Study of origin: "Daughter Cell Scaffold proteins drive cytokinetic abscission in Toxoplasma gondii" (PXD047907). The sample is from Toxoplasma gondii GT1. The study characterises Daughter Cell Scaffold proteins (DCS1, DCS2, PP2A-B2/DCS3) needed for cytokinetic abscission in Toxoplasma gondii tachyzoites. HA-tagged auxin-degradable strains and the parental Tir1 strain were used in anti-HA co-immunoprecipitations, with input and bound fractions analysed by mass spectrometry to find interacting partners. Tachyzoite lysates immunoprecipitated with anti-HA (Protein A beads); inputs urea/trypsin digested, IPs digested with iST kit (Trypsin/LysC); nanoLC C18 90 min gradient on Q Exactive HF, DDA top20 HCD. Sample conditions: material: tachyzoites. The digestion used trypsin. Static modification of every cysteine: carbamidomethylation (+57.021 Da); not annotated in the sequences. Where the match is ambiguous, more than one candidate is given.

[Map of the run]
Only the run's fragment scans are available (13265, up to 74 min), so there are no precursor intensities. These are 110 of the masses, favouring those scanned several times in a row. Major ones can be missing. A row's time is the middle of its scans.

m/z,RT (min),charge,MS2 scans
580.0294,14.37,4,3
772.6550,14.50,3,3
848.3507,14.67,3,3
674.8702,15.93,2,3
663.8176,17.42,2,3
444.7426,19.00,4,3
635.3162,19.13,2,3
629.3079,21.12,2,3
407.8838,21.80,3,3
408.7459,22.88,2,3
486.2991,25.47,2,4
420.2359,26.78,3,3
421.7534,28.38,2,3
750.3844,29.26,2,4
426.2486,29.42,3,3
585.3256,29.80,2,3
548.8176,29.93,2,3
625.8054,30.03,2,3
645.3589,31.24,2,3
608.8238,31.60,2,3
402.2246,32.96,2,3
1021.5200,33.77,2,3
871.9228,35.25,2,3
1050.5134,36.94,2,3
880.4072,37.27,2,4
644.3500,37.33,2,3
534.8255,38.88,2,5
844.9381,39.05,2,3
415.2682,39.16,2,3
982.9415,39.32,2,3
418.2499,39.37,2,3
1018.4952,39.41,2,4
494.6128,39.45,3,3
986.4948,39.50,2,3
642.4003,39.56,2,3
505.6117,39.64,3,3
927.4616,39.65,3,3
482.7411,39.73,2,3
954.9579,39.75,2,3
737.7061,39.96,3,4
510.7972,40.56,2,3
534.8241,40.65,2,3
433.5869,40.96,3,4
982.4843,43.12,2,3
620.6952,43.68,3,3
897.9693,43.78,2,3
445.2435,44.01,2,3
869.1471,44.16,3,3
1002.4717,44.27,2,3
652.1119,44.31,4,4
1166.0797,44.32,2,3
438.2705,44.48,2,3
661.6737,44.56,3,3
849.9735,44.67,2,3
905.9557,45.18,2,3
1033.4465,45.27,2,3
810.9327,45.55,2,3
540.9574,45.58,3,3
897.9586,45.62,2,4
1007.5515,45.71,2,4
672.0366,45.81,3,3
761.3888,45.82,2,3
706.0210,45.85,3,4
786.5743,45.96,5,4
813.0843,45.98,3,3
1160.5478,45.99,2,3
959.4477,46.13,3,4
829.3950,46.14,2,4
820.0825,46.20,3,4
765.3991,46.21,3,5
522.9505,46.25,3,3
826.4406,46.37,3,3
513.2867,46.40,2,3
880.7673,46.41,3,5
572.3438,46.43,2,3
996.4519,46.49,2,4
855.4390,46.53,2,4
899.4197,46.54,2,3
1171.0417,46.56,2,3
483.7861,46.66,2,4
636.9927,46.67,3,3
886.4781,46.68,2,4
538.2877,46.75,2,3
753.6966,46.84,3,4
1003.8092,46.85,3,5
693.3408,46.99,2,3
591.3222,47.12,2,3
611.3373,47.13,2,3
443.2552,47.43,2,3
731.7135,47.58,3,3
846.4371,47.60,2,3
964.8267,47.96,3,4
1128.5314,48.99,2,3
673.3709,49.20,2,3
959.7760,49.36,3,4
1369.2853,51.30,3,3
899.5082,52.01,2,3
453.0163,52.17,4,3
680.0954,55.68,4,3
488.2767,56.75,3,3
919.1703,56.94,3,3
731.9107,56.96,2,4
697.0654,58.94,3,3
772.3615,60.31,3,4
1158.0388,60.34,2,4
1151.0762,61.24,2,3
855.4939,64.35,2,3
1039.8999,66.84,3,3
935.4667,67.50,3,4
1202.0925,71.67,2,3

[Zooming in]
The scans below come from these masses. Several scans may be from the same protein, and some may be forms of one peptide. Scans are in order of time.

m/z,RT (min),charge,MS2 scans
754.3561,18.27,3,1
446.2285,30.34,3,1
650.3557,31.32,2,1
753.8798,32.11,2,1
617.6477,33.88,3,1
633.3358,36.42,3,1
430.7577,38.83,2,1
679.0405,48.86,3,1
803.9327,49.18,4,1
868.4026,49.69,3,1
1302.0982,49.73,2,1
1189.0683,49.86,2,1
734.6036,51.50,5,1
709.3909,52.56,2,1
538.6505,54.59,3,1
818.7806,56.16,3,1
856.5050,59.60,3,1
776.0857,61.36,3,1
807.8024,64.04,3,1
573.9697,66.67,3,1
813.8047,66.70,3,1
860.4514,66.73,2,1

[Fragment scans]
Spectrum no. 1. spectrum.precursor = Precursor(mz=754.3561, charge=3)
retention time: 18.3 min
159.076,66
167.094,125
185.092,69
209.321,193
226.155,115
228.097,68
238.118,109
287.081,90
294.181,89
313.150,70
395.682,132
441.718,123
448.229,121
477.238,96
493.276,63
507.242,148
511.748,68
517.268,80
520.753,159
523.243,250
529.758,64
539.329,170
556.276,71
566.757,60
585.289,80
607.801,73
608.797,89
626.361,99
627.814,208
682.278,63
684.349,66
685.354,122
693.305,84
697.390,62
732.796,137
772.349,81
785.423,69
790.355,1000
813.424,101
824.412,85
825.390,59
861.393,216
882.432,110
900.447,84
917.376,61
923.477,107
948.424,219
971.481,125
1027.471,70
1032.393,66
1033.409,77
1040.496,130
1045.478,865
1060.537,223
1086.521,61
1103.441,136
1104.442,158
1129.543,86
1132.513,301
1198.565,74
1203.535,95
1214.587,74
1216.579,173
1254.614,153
Suggested sequence: KATDTPAAGSASASPSAPGESGSEK (high)
Source protein: ATP citrate synthase (TGGT1_223840, S7UW82)
Identified fragments: 159.08 [internal SA]; 185.09 [internal SP]; 313.15 [internal SAPG]; 395.68 [y8++]; 441.72 [b10-H2O++]; 477.24 [b11-H2O++]; 507.24 [y5+]; 517.27 [b5+]; 520.75 [b12-H2O++]; 523.24 [y11++]; 529.76 [b12++]; 556.28 [b13-H2O++]; 566.76 [y12++]; 608.80 [b14++]; 685.35 [b7+]; 693.31 [y7+]; 772.35 [y8-H2O+]; 790.36 [y8+]; 861.39 [y9+]; 882.43 [b10-H2O+]; 900.45 [b10+]; 948.42 [y10+]; 971.48 [b11+]; 1027.47 [y11-H2O+]; 1040.50 [b12-H2O+]; 1045.48 [y11+]; 1129.54 [b13+]; 1132.51 [y12+]; 1198.57 [b14-H2O+]; 1203.54 [y13+]; 1216.58 [b14+]

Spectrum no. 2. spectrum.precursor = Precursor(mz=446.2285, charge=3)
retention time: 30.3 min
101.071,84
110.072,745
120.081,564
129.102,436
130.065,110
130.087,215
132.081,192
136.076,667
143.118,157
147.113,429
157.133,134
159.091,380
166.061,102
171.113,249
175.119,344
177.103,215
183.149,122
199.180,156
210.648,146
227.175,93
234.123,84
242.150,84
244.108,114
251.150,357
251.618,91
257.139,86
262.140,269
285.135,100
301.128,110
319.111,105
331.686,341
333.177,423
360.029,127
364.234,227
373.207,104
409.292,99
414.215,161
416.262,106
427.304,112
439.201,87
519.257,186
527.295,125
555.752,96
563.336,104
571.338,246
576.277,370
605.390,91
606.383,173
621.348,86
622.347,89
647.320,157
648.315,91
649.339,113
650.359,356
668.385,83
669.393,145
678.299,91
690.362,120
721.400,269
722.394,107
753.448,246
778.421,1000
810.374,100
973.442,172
Suggested sequence: ILHYYAGWADK (high)
Source protein: Aldehyde dehydrogenase (TGGT1_222160, S7VZX7)
Identified fragments: 110.07 [immonium H]; 129.10 [y1-H2O+]; 130.09 [y1-NH3+]; 136.08 [immonium Y]; 147.11 [y1+]; 159.09 [immonium W]; 199.18 [a2+]; 227.18 [b2+]; 251.62 [y4-NH3++]; 262.14 [y2+]; 333.18 [y3+]; 364.23 [b3+]; 414.22 [internal LHY]; 519.26 [y4+]; 527.30 [b4+]; 555.75 [y9++]; 576.28 [y5+]; 647.32 [y6+]; 690.36 [b5+]; 810.37 [y7+]; 973.44 [y8+]

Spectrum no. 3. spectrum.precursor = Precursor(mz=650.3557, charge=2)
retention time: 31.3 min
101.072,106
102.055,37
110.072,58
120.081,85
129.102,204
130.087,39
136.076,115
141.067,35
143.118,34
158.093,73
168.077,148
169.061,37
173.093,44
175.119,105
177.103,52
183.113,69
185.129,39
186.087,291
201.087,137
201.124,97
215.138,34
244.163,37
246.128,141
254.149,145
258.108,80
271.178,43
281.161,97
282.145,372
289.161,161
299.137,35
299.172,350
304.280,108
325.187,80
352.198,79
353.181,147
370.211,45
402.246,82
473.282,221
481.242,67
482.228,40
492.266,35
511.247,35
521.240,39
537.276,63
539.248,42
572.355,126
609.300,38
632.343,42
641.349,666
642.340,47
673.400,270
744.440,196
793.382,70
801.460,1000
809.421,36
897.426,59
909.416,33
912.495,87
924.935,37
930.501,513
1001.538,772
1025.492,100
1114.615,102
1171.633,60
Suggested sequence: QGIAEGATVALGGR (high)
Source protein: Aldehyde dehydrogenase (TGGT1_222160, S7VZX7)
Identified fragments: 101.07 [a1+]; 102.06 [immonium E]; 158.09 [a2+]; 168.08 [b2-H2O+]; 169.06 [b2-NH3+]; 173.09 [internal AT]; 175.12 [y1+]; 183.11 [internal TV-H2O]; 185.13 [internal IA]; 186.09 [b2+]; 201.09 [internal AE]; 201.12 [internal TV]; 258.11 [internal AEG]; 271.18 [a3+]; 281.16 [b3-H2O+]; 282.15 [b3-NH3+]; 289.16 [y3+]; 299.17 [b3+]; 352.20 [b4-H2O+]; 353.18 [b4-NH3+]; 370.21 [b4+]; 402.25 [y4+]; 473.28 [y5+]; 481.24 [b5-H2O+]; 482.23 [b5-NH3+]; 492.27 [y11-H2O++]; 539.25 [b6-NH3+]; 572.36 [y6+]; 609.30 [b7-H2O+]; 641.35 [prec-H2O++]; 673.40 [y7+]; 744.44 [y8+]; 801.46 [y9+]; 809.42 [b9-H2O+]; 912.50 [y10-H2O+]; 930.50 [y10+]; 1001.54 [y11+]; 1114.62 [y12+]; 1171.63 [y13+]

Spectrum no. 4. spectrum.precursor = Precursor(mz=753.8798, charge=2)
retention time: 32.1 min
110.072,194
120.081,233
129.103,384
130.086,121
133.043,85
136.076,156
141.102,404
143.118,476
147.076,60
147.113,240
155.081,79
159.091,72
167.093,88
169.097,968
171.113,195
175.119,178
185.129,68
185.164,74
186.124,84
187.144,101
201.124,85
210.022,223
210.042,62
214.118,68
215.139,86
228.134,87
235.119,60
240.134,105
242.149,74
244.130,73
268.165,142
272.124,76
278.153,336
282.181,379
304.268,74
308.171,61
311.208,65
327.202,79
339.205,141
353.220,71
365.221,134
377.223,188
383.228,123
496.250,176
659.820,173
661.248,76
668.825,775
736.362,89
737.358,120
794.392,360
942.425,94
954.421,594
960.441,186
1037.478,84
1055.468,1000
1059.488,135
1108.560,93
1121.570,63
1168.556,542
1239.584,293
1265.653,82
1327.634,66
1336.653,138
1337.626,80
Suggested sequence: VAPALTCGCTVVMK (high)
Source protein: Aldehyde dehydrogenase (TGGT1_222160, S7VZX7)
Identified fragments: 129.10 [y1-H2O+]; 130.09 [y1-NH3+]; 133.04 [immonium C(cam)]; 141.10 [internal AP-CO]; 143.12 [a2+]; 147.11 [y1+]; 169.10 [internal AP]; 171.11 [b2+]; 185.13 [internal AL]; 187.14 [internal LT-CO]; 201.12 [internal TV]; 215.14 [internal LT]; 240.13 [internal APA]; 268.17 [b3+]; 278.15 [y2+]; 282.18 [internal PAL]; 311.21 [a4+]; 339.21 [b4+]; 353.22 [internal APAL]; 377.22 [y3+]; 383.23 [internal PALT]; 659.82 [y12-H2O++]; 668.83 [y12++]; 794.39 [y7+]; 954.42 [y8+]; 1055.47 [y9+]; 1168.56 [y10+]; 1239.58 [y11+]; 1336.65 [y12+]

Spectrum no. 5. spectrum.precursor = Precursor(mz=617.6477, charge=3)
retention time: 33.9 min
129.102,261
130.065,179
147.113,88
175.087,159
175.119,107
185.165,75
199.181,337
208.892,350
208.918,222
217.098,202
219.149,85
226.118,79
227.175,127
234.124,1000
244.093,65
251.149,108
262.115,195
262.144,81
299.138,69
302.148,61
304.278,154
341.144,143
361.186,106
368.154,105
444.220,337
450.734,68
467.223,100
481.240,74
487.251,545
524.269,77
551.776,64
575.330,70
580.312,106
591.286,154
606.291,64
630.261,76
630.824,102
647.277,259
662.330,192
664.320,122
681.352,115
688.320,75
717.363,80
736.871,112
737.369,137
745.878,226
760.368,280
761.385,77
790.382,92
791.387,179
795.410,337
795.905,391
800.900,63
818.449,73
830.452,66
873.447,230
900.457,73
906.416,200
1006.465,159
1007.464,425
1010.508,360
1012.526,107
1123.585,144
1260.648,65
Suggested sequence: NFVETHLHLLCPQDK (high)
Source protein: Aldehyde dehydrogenase (TGGT1_222160, S7VZX7)
Identified fragments: 129.10 [y1-H2O+]; 147.11 [y1+]; 199.18 [internal LL-CO]; 226.12 [internal PQ]; 227.18 [internal LL]; 234.12 [a2+]; 244.09 [internal QD]; 251.15 [internal HL]; 262.12 [b2+]; 262.14 [y2+]; 341.14 [internal PQD]; 361.19 [b3+]; 368.15 [internal ETH]; 467.22 [internal VETH]; 481.24 [internal ETHL]; 487.25 [y4+]; 591.29 [b5+]; 630.26 [y5-NH3+]; 630.82 [y10++]; 647.28 [y5+]; 681.35 [y11++]; 736.87 [y12-H2O++]; 737.37 [y12-NH3++]; 745.88 [y12++]; 760.37 [y6+]; 795.41 [b13++]; 795.91 [b13++ 13C]; 873.45 [y7+]; 1010.51 [y8+]; 1123.59 [y9+]; 1260.65 [y10+]

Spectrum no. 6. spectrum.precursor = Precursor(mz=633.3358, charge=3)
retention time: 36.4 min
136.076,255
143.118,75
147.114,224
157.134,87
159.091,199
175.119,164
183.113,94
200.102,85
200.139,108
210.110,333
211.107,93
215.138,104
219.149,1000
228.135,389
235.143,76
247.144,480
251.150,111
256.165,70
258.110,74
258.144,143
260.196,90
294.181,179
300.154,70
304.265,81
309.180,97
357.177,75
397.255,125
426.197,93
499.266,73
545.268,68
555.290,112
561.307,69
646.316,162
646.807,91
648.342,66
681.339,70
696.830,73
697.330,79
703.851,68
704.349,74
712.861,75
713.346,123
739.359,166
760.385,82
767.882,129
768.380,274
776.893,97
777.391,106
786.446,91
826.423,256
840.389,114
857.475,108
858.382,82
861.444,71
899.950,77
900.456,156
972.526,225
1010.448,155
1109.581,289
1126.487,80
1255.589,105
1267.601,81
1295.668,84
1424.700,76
Suggested sequence: VFVQESVHDAFLEHLK (high)
Source protein: Aldehyde dehydrogenase (TGGT1_222160, S7VZX7)
Identified fragments: 147.11 [y1+]; 200.14 [internal VQ-CO]; 219.15 [a2+]; 228.14 [internal VQ]; 247.14 [b2+]; 251.15 [internal HL]; 258.11 [internal QE]; 260.20 [y2+]; 357.18 [internal VQE]; 397.26 [y3+]; 555.29 [y9++]; 648.34 [y11++]; 703.85 [y12-H2O++]; 704.35 [y12-NH3++]; 712.86 [y12++]; 767.88 [y13-H2O++]; 768.38 [y13-NH3++]; 776.89 [y13++]; 777.39 [y13++ 13C]; 786.45 [y6+]; 826.42 [y14++]; 857.48 [y7+]; 899.95 [y15++]; 900.46 [y15++ 13C]; 972.53 [y8+]; 1109.58 [y9+]; 1295.67 [y11+]; 1424.70 [y12+]

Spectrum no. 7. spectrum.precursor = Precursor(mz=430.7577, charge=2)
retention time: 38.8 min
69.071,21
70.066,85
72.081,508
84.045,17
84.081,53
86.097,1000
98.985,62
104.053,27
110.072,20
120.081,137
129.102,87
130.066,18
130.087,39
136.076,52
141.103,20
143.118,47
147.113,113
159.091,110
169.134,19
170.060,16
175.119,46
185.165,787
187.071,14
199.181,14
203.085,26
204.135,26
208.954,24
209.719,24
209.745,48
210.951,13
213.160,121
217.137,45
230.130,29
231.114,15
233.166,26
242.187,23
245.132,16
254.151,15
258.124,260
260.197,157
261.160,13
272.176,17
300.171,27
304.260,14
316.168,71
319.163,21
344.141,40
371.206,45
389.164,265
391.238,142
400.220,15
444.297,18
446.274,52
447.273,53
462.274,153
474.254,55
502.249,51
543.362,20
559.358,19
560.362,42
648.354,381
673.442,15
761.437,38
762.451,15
Suggested sequence: VIWAMIK (high)
Source protein: isocitrate dehydrogenase (NADP(+)) (TGGT1_266760, A0A125YV84)
Identified fragments: 72.08 [immonium V]; 84.08 [immonium K-NH3]; 86.10 [immonium L/I]; 104.05 [immonium M]; 129.10 [y1-H2O+]; 130.09 [y1-NH3+]; 147.11 [y1+]; 159.09 [immonium W]; 185.17 [a2+]; 203.09 [internal AM]; 213.16 [b2+]; 217.14 [internal MI-CO]; 230.13 [internal WA-CO]; 242.19 [y2-H2O+]; 245.13 [internal MI]; 258.12 [internal WA]; 260.20 [y2+]; 272.18 [internal IW-CO]; 300.17 [internal IW]; 316.17 [y5-NH3++]; 371.21 [internal IWA]; 389.16 [internal WAM]; 391.24 [y3+]; 462.27 [y4+]; 502.25 [internal IWAM]; 648.35 [y5+]; 761.44 [y6+]

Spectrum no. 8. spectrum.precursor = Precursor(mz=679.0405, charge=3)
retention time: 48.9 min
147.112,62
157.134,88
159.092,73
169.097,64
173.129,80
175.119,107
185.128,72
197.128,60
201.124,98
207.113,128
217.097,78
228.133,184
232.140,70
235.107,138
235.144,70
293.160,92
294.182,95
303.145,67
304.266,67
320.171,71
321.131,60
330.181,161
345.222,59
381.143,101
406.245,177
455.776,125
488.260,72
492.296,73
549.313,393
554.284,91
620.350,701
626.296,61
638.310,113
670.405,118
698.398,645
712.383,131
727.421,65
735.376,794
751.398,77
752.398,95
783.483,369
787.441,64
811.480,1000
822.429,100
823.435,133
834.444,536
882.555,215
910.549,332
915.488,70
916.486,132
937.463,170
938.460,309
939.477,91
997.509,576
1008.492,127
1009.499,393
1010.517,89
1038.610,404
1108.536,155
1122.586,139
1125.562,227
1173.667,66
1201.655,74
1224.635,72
Suggested sequence: YRPAPLLVQYVDAGFLGR (high)
Source protein: 3-hydroxyacyl-CoA dehydrogenase, NAD binding domain-containing protein (TGGT1_232090, S7V3D5)
Identified fragments: 169.10 [internal PA]; 175.12 [y1+]; 228.13 [internal VQ]; 232.14 [y2+]; 293.16 [b5++]; 303.15 [b2-NH3+]; 320.17 [b2+]; 345.22 [y3+]; 406.25 [b7++]; 455.78 [b8++]; 488.26 [b4+]; 492.30 [y4+]; 549.31 [y5+]; 554.28 [y10-H2O++]; 620.35 [y6+]; 670.41 [a6+]; 698.40 [b6+]; 735.38 [y7+]; 783.48 [a7+]; 811.48 [b7+]; 834.44 [y8+]; 882.56 [a8+]; 910.55 [b8+]; 997.51 [y9+]; 1038.61 [b9+]; 1108.54 [y10-NH3+]; 1125.56 [y10+]; 1224.64 [y11+]

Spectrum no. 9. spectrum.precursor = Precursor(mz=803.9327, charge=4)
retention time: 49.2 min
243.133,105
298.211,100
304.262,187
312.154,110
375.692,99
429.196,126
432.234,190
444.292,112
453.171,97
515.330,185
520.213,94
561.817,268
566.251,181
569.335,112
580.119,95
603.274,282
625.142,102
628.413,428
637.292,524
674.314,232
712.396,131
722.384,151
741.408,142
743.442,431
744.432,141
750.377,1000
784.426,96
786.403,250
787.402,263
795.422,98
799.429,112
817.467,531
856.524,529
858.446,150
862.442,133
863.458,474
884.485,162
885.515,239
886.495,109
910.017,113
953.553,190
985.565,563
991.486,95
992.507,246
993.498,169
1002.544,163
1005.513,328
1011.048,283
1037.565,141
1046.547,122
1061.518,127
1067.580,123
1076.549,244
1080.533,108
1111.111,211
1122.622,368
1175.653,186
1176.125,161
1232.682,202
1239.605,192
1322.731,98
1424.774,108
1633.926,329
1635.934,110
Suggested sequence: HADELALIESLDSGKPITSIHEIDIAGVIR (high)
Source protein: Aldehyde dehydrogenase (TGGT1_222160, S7VZX7)
Identified fragments: 243.13 [internal EL]; 298.21 [internal LAL]; 375.69 [b7++]; 429.20 [internal ADEL]; 432.23 [b8++]; 444.29 [y4+]; 453.17 [b4+]; 515.33 [y5+]; 561.82 [y10++]; 566.25 [b5+]; 628.41 [y6+]; 637.29 [b6+]; 712.40 [y13++]; 722.38 [a7+]; 743.44 [y7+]; 750.38 [b7+]; 786.40 [b22+++]; 799.43 [prec-H2O++++]; 817.47 [y15++]; 856.52 [y8+]; 862.44 [b24+++]; 863.46 [b8+]; 910.02 [y17++]; 985.57 [y9+]; 992.51 [b9+]; 1002.54 [y19-NH3++]; 1011.05 [y19++]; 1061.52 [b10-H2O+]; 1111.11 [y21++]; 1122.62 [y10+]; 1322.73 [y12+]; 1633.93 [y15+]

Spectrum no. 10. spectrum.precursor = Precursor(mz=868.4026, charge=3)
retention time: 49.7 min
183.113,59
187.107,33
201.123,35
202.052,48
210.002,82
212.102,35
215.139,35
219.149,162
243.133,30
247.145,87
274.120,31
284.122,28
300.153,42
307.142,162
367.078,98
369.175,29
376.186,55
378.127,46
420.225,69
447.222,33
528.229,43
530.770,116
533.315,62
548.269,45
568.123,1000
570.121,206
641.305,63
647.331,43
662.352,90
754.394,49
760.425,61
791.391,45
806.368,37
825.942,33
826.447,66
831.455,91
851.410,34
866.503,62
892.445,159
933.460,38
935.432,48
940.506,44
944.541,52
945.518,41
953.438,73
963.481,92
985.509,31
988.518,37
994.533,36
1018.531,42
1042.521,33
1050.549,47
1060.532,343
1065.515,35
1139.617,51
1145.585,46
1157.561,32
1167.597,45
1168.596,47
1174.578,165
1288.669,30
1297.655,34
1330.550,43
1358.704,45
Suggested sequence: FVEATSGNFFDDVNPATEELICK (high)
Source protein: Aldehyde dehydrogenase (TGGT1_222160, S7VZX7)
Identified fragments: 219.15 [a2+]; 247.15 [b2+]; 300.15 [internal VEA]; 307.14 [y2+]; 376.19 [b3+]; 378.13 [internal FDD]; 420.23 [y3+]; 447.22 [b4+]; 528.23 [internal PATEE]; 530.77 [y9++]; 533.32 [y4+]; 548.27 [b5+]; 662.35 [y5+]; 791.39 [y6+]; 806.37 [b8+]; 892.45 [y7+]; 935.43 [b9-H2O+]; 953.44 [b9+]; 963.48 [y8+]; 1042.52 [y9-H2O+]; 1060.53 [y9+]; 1157.56 [y10-NH3+]; 1174.58 [y10+]; 1330.55 [b12+]

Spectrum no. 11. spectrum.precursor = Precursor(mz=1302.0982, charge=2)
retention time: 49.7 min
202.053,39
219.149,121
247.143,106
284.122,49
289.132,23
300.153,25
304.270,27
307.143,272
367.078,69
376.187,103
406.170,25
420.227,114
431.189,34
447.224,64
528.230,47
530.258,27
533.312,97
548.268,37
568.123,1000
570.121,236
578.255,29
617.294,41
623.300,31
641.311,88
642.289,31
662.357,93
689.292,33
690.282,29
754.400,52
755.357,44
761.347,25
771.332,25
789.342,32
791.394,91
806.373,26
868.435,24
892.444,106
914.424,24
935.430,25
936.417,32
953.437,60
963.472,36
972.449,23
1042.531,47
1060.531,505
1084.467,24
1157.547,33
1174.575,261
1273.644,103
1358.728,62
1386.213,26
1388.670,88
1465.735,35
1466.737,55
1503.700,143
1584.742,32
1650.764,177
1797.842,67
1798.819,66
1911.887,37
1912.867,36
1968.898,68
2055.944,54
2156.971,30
The same neutral mass as scan 10, at another charge and at about the same time. The peaks in common include that scan's y3+, y4+, y5+, y6+, y7+, y8+, y9+ and y10+.
Suggested sequence: FVEATSGNFFDDVNPATEELICK (high)
Source protein: Aldehyde dehydrogenase (TGGT1_222160, S7VZX7)
Identified fragments: 219.15 [a2+]; 247.14 [b2+]; 289.13 [y2-H2O+]; 300.15 [internal VEA]; 307.14 [y2+]; 376.19 [b3+]; 406.17 [internal SGNF]; 420.23 [y3+]; 447.22 [b4+]; 528.23 [internal PATEE]; 530.26 [b5-H2O+]; 533.31 [y4+]; 548.27 [b5+]; 617.29 [b6-H2O+]; 641.31 [internal PATEEL]; 662.36 [y5+]; 789.34 [b8-NH3+]; 791.39 [y6+]; 806.37 [b8+]; 892.44 [y7+]; 935.43 [b9-H2O+]; 936.42 [b9-NH3+]; 953.44 [b9+]; 963.47 [y8+]; 1042.53 [y9-H2O+]; 1060.53 [y9+]; 1157.55 [y10-NH3+]; 1174.58 [y10+]; 1273.64 [y11+]; 1388.67 [y12+]; 1503.70 [y13+]; 1650.76 [y14+]; 1797.84 [y15+]; 1911.89 [y16+]; 1968.90 [y17+]; 2055.94 [y18+]; 2156.97 [y19+]

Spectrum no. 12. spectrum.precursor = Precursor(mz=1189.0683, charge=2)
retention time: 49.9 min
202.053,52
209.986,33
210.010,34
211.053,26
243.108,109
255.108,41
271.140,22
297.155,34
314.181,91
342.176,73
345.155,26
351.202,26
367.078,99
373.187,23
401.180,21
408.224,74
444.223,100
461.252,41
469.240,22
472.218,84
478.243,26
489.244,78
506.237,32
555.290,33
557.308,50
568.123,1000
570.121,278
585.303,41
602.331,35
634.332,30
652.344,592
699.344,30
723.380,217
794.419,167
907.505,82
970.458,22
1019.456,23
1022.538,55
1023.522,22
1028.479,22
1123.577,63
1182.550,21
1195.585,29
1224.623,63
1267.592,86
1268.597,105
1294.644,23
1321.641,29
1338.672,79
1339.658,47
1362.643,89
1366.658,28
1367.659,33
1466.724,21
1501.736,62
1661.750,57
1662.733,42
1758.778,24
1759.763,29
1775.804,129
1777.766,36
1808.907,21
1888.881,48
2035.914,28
Suggested sequence: AGNVFINCYNTTDIAAPFGGFK (high)
Source protein: Aldehyde dehydrogenase (TGGT1_222160, S7VZX7)
Identified fragments: 243.11 [b3+]; 271.14 [internal GNV]; 314.18 [a4+]; 342.18 [b4+]; 351.20 [y3+]; 373.19 [internal APFG]; 408.22 [y4+]; 461.25 [a5+]; 472.22 [b5-NH3+]; 489.24 [b5+]; 506.24 [internal PFGGF]; 555.29 [y5+]; 585.30 [b6-NH3+]; 602.33 [b6+]; 652.34 [y6+]; 699.34 [b7-NH3+]; 723.38 [y7+]; 794.42 [y8+]; 907.51 [y9+]; 1022.54 [y10+]; 1123.58 [y11+]; 1224.62 [y12+]; 1321.64 [y13-NH3+]; 1338.67 [y13+]; 1501.74 [y14+]; 1661.75 [y15+]; 1758.78 [y16-NH3+]; 1775.80 [y16+]; 1888.88 [y17+]

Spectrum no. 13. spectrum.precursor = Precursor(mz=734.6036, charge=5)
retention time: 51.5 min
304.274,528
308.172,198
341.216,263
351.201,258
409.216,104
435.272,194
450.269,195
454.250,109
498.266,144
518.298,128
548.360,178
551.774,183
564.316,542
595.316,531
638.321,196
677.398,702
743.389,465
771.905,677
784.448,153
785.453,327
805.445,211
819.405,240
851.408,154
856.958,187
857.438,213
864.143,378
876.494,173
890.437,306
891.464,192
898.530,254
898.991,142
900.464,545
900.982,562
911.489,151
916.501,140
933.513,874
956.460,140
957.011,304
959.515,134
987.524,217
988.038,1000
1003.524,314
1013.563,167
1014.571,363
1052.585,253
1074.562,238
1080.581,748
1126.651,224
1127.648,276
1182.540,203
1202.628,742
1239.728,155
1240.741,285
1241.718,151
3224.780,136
Suggested sequence: LAHLIQEAGFPPGVVNILSGLGPSVGAALASHPHVDK (high)
Source protein: Aldehyde dehydrogenase (TGGT1_222160, S7VZX7)
Identified fragments: 341.22 [internal NIL]; 351.20 [internal PPGV]; 409.22 [internal LASH]; 435.27 [b4+]; 450.27 [internal PPGVV]; 498.27 [y4+]; 548.36 [b5+]; 564.32 [internal PPGVVN]; 595.32 [y5+]; 743.39 [y15++]; 771.91 [y16++]; 805.45 [b7+]; 819.41 [y7+]; 856.96 [y18++]; 876.49 [b8+]; 890.44 [y8+]; 891.46 [y19-H2O++]; 900.46 [y19++]; 916.50 [b9-NH3+]; 933.51 [b9+]; 957.01 [y20++]; 1003.52 [y9+]; 1013.56 [y21++]; 1052.59 [a10+]; 1074.56 [y10+]; 1080.58 [b10+]; 1202.63 [y12+]

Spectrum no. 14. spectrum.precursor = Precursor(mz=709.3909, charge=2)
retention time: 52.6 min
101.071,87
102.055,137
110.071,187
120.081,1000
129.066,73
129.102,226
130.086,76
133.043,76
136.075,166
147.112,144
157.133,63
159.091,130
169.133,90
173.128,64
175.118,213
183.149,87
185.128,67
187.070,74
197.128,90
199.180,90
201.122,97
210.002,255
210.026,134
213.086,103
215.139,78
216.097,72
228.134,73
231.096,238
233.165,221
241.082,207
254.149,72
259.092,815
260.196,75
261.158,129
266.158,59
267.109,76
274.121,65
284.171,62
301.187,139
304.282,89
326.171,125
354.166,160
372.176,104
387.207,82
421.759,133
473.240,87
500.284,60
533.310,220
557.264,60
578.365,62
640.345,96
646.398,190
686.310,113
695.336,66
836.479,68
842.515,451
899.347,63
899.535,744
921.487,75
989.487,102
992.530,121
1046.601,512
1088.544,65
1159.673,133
Suggested sequence: EEIFGPVICLLK (high)
Source protein: Aldehyde dehydrogenase (TGGT1_222160, S7VZX7)
Identified fragments: 102.06 [a1+]; 120.08 [immonium F]; 129.10 [y1-H2O+]; 130.09 [y1-NH3+]; 133.04 [immonium C(cam)]; 147.11 [y1+]; 169.13 [internal PV-CO]; 197.13 [internal PV]; 231.10 [a2+]; 233.17 [internal IF-CO]; 241.08 [b2-H2O+]; 254.15 [internal GPV]; 259.09 [b2+]; 260.20 [y2+]; 261.16 [internal IF]; 274.12 [internal IC]; 354.17 [b3-H2O+]; 372.18 [b3+]; 387.21 [internal ICL]; 421.76 [y7++]; 533.31 [y4+]; 646.40 [y5+]; 842.52 [y7+]; 899.54 [y8+]; 1046.60 [y9+]

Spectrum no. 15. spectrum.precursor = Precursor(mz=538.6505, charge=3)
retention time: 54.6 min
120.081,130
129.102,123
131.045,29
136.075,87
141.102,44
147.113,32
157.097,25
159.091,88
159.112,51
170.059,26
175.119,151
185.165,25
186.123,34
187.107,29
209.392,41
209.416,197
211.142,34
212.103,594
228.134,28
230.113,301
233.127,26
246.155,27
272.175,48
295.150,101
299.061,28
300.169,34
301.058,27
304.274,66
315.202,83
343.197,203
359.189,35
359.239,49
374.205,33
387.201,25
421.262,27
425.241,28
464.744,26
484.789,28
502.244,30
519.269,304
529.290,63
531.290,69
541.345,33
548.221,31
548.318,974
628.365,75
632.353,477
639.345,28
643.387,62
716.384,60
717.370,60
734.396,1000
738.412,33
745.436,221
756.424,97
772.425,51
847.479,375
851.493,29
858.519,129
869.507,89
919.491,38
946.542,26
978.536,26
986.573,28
Suggested sequence: GKETLVQLLLCLAR (high)
Source protein: Noc2p family protein (TGGT1_260320, S7W780)
Identified fragments: 175.12 [y1+]; 186.12 [b2+]; 246.16 [y2+]; 359.19 [internal KET]; 359.24 [y3+]; 502.24 [y4-NH3+]; 519.27 [y4+]; 529.29 [b5+]; 628.37 [b6+]; 632.35 [y5+]; 738.41 [b7-H2O+]; 745.44 [y6+]; 756.42 [b7+]; 851.49 [b8-H2O+]; 858.52 [y7+]; 869.51 [b8+]; 986.57 [y8+]

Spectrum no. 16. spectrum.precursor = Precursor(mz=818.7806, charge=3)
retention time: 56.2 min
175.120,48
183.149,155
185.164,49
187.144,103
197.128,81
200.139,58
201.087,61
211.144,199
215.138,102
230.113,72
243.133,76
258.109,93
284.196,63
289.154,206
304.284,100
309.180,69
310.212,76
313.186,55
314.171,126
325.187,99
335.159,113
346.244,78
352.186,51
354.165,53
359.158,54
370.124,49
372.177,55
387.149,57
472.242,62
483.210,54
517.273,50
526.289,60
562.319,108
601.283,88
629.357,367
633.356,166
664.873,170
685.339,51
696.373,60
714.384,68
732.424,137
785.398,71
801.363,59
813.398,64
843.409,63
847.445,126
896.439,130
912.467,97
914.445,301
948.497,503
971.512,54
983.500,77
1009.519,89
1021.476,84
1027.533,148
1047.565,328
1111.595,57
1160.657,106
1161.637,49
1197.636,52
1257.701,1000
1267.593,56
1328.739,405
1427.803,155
Suggested sequence: LTQEELEALVAPLVTDVATDAKK (high)
Source protein: ATP citrate synthase (TGGT1_223840, S7UW82)
Identified fragments: 183.15 [internal PL-CO]; 187.14 [a2+]; 197.13 [b2-H2O+]; 200.14 [internal AK]; 201.09 [internal EA]; 211.14 [internal PL]; 215.14 [b2+]; 230.11 [internal TQ]; 243.13 [internal EL]; 258.11 [internal QE]; 284.20 [internal ALV]; 310.21 [internal PLV]; 314.17 [internal LEA]; 325.19 [b3-H2O+]; 346.24 [y3+]; 354.17 [internal EEL-H2O]; 359.16 [internal TQE]; 372.18 [internal EEL]; 387.15 [internal QEE]; 472.24 [b4+]; 526.29 [internal PLVTD]; 562.32 [y5+]; 601.28 [b5+]; 629.36 [y12++]; 633.36 [y6+]; 664.87 [y13++]; 732.42 [y7+]; 843.41 [b7+]; 847.45 [y8+]; 896.44 [b8-H2O+]; 914.45 [b8+]; 948.50 [y9+]; 1009.52 [b9-H2O+]; 1027.53 [b9+]; 1047.57 [y10+]; 1111.60 [y21-H2O++]; 1160.66 [y11+]; 1197.64 [b11+]; 1257.70 [y12+]; 1328.74 [y13+]; 1427.80 [y14+]

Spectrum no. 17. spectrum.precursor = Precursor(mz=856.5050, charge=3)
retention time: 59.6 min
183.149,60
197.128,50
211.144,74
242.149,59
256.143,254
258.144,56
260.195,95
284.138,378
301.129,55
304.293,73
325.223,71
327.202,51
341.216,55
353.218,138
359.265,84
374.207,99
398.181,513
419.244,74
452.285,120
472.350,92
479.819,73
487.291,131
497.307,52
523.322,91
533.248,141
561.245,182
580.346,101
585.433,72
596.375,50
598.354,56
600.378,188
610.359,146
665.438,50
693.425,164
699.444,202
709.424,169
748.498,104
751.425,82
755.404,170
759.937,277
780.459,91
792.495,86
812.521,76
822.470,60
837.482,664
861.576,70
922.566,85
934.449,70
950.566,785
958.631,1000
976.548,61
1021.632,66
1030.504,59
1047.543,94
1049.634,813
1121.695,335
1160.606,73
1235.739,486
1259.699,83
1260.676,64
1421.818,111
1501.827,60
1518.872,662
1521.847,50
Suggested sequence: KEPVGVVAGIVPWNYPLYLLVLK (high)
Source protein: Aldehyde dehydrogenase (TGGT1_222160, S7VZX7)
Identified fragments: 183.15 [internal PL-CO]; 197.13 [internal PV]; 211.14 [internal PL]; 242.15 [internal AGI]; 256.14 [internal PW-CO]; 258.14 [b2+]; 260.20 [y2+]; 284.14 [internal PW]; 301.13 [internal WN]; 327.20 [a3+]; 341.22 [internal VAGI]; 353.22 [internal PVGV]; 359.27 [y3+]; 374.21 [internal YPL]; 398.18 [internal PWN]; 419.24 [b9++]; 452.29 [internal PVGVV]; 472.35 [y4+]; 479.82 [y8++]; 487.29 [internal PLYL]; 523.32 [internal PVGVVA]; 561.25 [internal PWNY]; 585.43 [y5+]; 600.38 [internal PLYLL]; 610.36 [b6+]; 699.44 [internal PLYLLV]; 709.42 [b7+]; 748.50 [y6+]; 751.43 [y12-NH3++]; 759.94 [y12++]; 780.46 [b8+]; 837.48 [b9+]; 861.58 [y7+]; 922.57 [a10+]; 950.57 [b10+]; 958.63 [y8+]; 1021.63 [a11+]; 1049.63 [b11+]; 1121.70 [y9+]; 1235.74 [y10+]; 1421.82 [y11+]; 1518.87 [y12+]

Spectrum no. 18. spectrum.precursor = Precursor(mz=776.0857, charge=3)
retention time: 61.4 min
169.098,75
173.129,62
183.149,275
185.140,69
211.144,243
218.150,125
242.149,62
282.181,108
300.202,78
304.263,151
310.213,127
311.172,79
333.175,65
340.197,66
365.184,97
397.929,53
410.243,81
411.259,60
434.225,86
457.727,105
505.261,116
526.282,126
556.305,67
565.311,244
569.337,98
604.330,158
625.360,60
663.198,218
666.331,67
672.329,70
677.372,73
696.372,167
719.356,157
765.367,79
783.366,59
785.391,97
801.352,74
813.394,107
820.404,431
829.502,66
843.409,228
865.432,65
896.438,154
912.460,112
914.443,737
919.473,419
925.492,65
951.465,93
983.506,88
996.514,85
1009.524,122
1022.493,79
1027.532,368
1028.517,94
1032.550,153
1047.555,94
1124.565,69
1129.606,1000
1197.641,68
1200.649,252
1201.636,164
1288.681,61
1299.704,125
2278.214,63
Relative to scan 16, the neutral mass is about 128.08 Da lighter. Recurring here: that scan's b7+, b8+, b9+ and b11+. Shifted by that mass: scan 16's y5+ to 434.23 (y4+ here), y6+ to 505.26 (y5+ here), y7+ to 604.33 (y6+ here), y8+ to 719.36 (y7+ here), y9+ to 820.40 (y8+ here).
Suggested sequence: LTQEELEALVAPLVTDVATDAK (high)
Source protein: ATP citrate synthase (TGGT1_223840, S7UW82)
Identified fragments: 169.10 [internal AP]; 183.15 [internal PL-CO]; 211.14 [internal PL]; 218.15 [y2+]; 282.18 [internal APL]; 310.21 [internal PLV]; 333.18 [y3+]; 411.26 [internal PLVT]; 434.23 [y4+]; 505.26 [y5+]; 556.31 [y11-H2O++]; 565.31 [y11++]; 604.33 [y6+]; 625.36 [internal PLVTDV]; 719.36 [y7+]; 820.40 [y8+]; 843.41 [b7+]; 896.44 [b8-H2O+]; 914.44 [b8+]; 919.47 [y9+]; 1009.52 [b9-H2O+]; 1027.53 [b9+]; 1032.55 [y10+]; 1047.56 [y20-H2O++]; 1129.61 [y11+]; 1197.64 [b11+]; 1200.65 [y12+]; 1299.70 [y13+]

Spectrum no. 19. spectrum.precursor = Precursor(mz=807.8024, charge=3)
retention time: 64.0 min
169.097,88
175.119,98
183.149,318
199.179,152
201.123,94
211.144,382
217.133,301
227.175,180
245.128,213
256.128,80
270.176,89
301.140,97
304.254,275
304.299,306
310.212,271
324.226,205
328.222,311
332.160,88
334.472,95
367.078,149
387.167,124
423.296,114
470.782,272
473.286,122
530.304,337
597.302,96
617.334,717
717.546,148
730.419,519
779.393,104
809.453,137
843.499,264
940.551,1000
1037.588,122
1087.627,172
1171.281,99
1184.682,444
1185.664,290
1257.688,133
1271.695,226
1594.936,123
Suggested sequence: LLTLPASMPLLSPFPLLSGGGAIR (high)
Source protein: RNA polymerase Rpb1 C-terminal repeat-containing protein (TGGT1_244130, S7VTY7)
Identified fragments: 169.10 [internal PA]; 175.12 [y1+]; 183.15 [internal LP-CO]; 199.18 [a2+]; 201.12 [internal LS]; 211.14 [internal LP]; 217.13 [internal PF-CO]; 227.18 [b2+]; 245.13 [internal PF]; 256.13 [internal PAS]; 310.21 [b3-H2O+]; 324.23 [internal PLL]; 328.22 [b3+]; 332.16 [internal SPF]; 387.17 [internal PASM]; 423.30 [b4-H2O+]; 470.78 [y10++]; 473.29 [y5+]; 530.30 [y6+]; 597.30 [internal PASMPL]; 617.33 [y7+]; 730.42 [y8+]; 809.45 [b8-H2O+]; 843.50 [y9+]; 940.55 [y10+]; 1037.59 [b10+]; 1087.63 [y11+]; 1184.68 [y12+]; 1271.70 [y13+]; 1594.94 [y16+]

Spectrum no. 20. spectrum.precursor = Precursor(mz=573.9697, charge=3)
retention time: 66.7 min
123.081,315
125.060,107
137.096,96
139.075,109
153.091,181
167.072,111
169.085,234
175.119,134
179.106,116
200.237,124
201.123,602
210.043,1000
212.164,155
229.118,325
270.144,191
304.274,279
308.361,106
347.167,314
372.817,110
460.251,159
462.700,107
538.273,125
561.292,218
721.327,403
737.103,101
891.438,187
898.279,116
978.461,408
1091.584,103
Suggested sequence: DLISSLISGLCTIGDR (high)
Source protein: ATP citrate synthase (TGGT1_223840, S7UW82)
Identified fragments: 175.12 [y1+]; 201.12 [a2+]; 229.12 [b2+]; 347.17 [y3+]; 460.25 [y4+]; 561.29 [y5+]; 721.33 [y6+]; 891.44 [y8+]; 978.46 [y9+]

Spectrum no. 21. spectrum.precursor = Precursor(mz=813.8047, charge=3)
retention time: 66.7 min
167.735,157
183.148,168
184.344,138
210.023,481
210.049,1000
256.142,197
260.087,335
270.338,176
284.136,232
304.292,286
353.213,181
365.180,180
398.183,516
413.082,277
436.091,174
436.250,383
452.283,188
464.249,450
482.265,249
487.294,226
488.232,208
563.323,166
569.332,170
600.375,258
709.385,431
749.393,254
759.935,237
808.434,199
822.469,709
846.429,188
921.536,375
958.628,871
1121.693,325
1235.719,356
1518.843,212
Compared with scan 17, the neutral mass is about 128.10 Da lighter. The peaks in common include that scan's y8+, y9+ and y12++. Moved by the same mass: that scan's b9+ to 709.39 (b8+ here), b10+ to 822.47 (b9+ here), b11+ to 921.54 (b10+ here).
Suggested sequence: EPVGVVAGIVPWNYPLYLLVLK (fairly high)
Source protein: Aldehyde dehydrogenase (TGGT1_222160, S7VZX7)
Identified fragments: 256.14 [internal PW-CO]; 284.14 [internal PW]; 365.18 [b4-H2O+]; 398.18 [internal PWN]; 452.28 [internal PVGVV]; 464.25 [b5-H2O+]; 600.38 [internal PLYLL]; 709.39 [b8+]; 759.94 [y12++]; 822.47 [b9+]; 921.54 [b10+]; 958.63 [y8+]; 1121.69 [y9+]

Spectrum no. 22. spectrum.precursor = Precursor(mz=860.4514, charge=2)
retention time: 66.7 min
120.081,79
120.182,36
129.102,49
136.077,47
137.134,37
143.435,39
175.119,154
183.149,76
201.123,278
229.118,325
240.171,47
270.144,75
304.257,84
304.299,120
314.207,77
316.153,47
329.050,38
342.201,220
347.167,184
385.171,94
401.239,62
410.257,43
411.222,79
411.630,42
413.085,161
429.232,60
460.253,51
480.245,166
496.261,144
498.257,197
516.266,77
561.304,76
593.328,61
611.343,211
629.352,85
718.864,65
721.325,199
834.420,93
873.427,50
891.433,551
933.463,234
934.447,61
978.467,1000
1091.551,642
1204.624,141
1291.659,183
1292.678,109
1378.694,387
The same neutral mass as scan 20, in a different charge state and at about the same time. Recurring here: scan 20's b2+, y1+, y3+, y4+, y5+, y6+, y8+ and y9+.
Suggested sequence: DLISSLISGLCTIGDR (high)
Source protein: ATP citrate synthase (TGGT1_223840, S7UW82)
Identified fragments: 175.12 [y1+]; 201.12 [a2+]; 229.12 [b2+]; 314.21 [a3+]; 342.20 [b3+]; 347.17 [y3+]; 401.24 [a4+]; 411.22 [b4-H2O+]; 429.23 [b4+]; 460.25 [y4+]; 498.26 [b5-H2O+]; 516.27 [b5+]; 561.30 [y5+]; 611.34 [b6-H2O+]; 629.35 [b6+]; 721.33 [y6+]; 834.42 [y7+]; 873.43 [y8-H2O+]; 891.43 [y8+]; 978.47 [y9+]; 1091.55 [y10+]; 1204.62 [y11+]; 1291.66 [y12+]; 1378.69 [y13+]

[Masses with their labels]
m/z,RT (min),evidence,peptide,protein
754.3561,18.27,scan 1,KATDTPAAGSASASPSAPGESGSEK,ATP citrate synthase (S7UW82)
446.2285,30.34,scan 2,ILHYYAGWADK,Aldehyde dehydrogenase (S7VZX7)
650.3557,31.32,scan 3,QGIAEGATVALGGR,Aldehyde dehydrogenase (S7VZX7)
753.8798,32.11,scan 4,VAPALTCGCTVVMK,Aldehyde dehydrogenase (S7VZX7)
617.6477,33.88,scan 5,NFVETHLHLLCPQDK,Aldehyde dehydrogenase (S7VZX7)
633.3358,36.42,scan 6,VFVQESVHDAFLEHLK,Aldehyde dehydrogenase (S7VZX7)
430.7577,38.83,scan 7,VIWAMIK,isocitrate dehydrogenase (NADP(+)) (A0A125YV84)
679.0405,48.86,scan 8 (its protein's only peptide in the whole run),YRPAPLLVQYVDAGFLGR,"3-hydroxyacyl-CoA dehydrogenase, NAD binding domain-containing protein (S7V3D5) (rests on one peptide)"
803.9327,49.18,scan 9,HADELALIESLDSGKPITSIHEIDIAGVIR,Aldehyde dehydrogenase (S7VZX7)
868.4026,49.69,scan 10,FVEATSGNFFDDVNPATEELICK,Aldehyde dehydrogenase (S7VZX7)
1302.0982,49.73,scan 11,FVEATSGNFFDDVNPATEELICK,Aldehyde dehydrogenase (S7VZX7)
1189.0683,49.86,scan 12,AGNVFINCYNTTDIAAPFGGFK,Aldehyde dehydrogenase (S7VZX7)
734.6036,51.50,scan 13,LAHLIQEAGFPPGVVNILSGLGPSVGAALASHPHVDK,Aldehyde dehydrogenase (S7VZX7)
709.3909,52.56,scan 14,EEIFGPVICLLK,Aldehyde dehydrogenase (S7VZX7)
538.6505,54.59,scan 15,GKETLVQLLLCLAR,Noc2p family protein (S7W780)
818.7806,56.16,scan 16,LTQEELEALVAPLVTDVATDAKK,ATP citrate synthase (S7UW82)
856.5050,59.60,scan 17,KEPVGVVAGIVPWNYPLYLLVLK,Aldehyde dehydrogenase (S7VZX7)
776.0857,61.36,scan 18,LTQEELEALVAPLVTDVATDAK,ATP citrate synthase (S7UW82)
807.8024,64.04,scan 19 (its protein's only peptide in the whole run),LLTLPASMPLLSPFPLLSGGGAIR,RNA polymerase Rpb1 C-terminal repeat-containing protein (S7VTY7) (rests on one peptide)
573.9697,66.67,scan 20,DLISSLISGLCTIGDR,ATP citrate synthase (S7UW82)
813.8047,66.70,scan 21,EPVGVVAGIVPWNYPLYLLVLK,Aldehyde dehydrogenase (S7VZX7)
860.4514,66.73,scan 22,DLISSLISGLCTIGDR,ATP citrate synthase (S7UW82)

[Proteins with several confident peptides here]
- Scans 1, 16, 18, 20 and 22: 4 peptides of ATP citrate synthase (TGGT1_223840, S7UW82). These scans cover residues 239-261, 628-652 and 1094-1109 of its 1281 residues.
- Scans 2, 3, 4, 5, 6, 9, 10, 11, 12, 13, 14, 17 and 21: 12 peptides of Aldehyde dehydrogenase (TGGT1_222160, S7VZX7). These scans cover residues 18-40, 86-126, 146-182, 194-230, 297-327, 349-362, 388-399 and 438-459 of its 497 residues.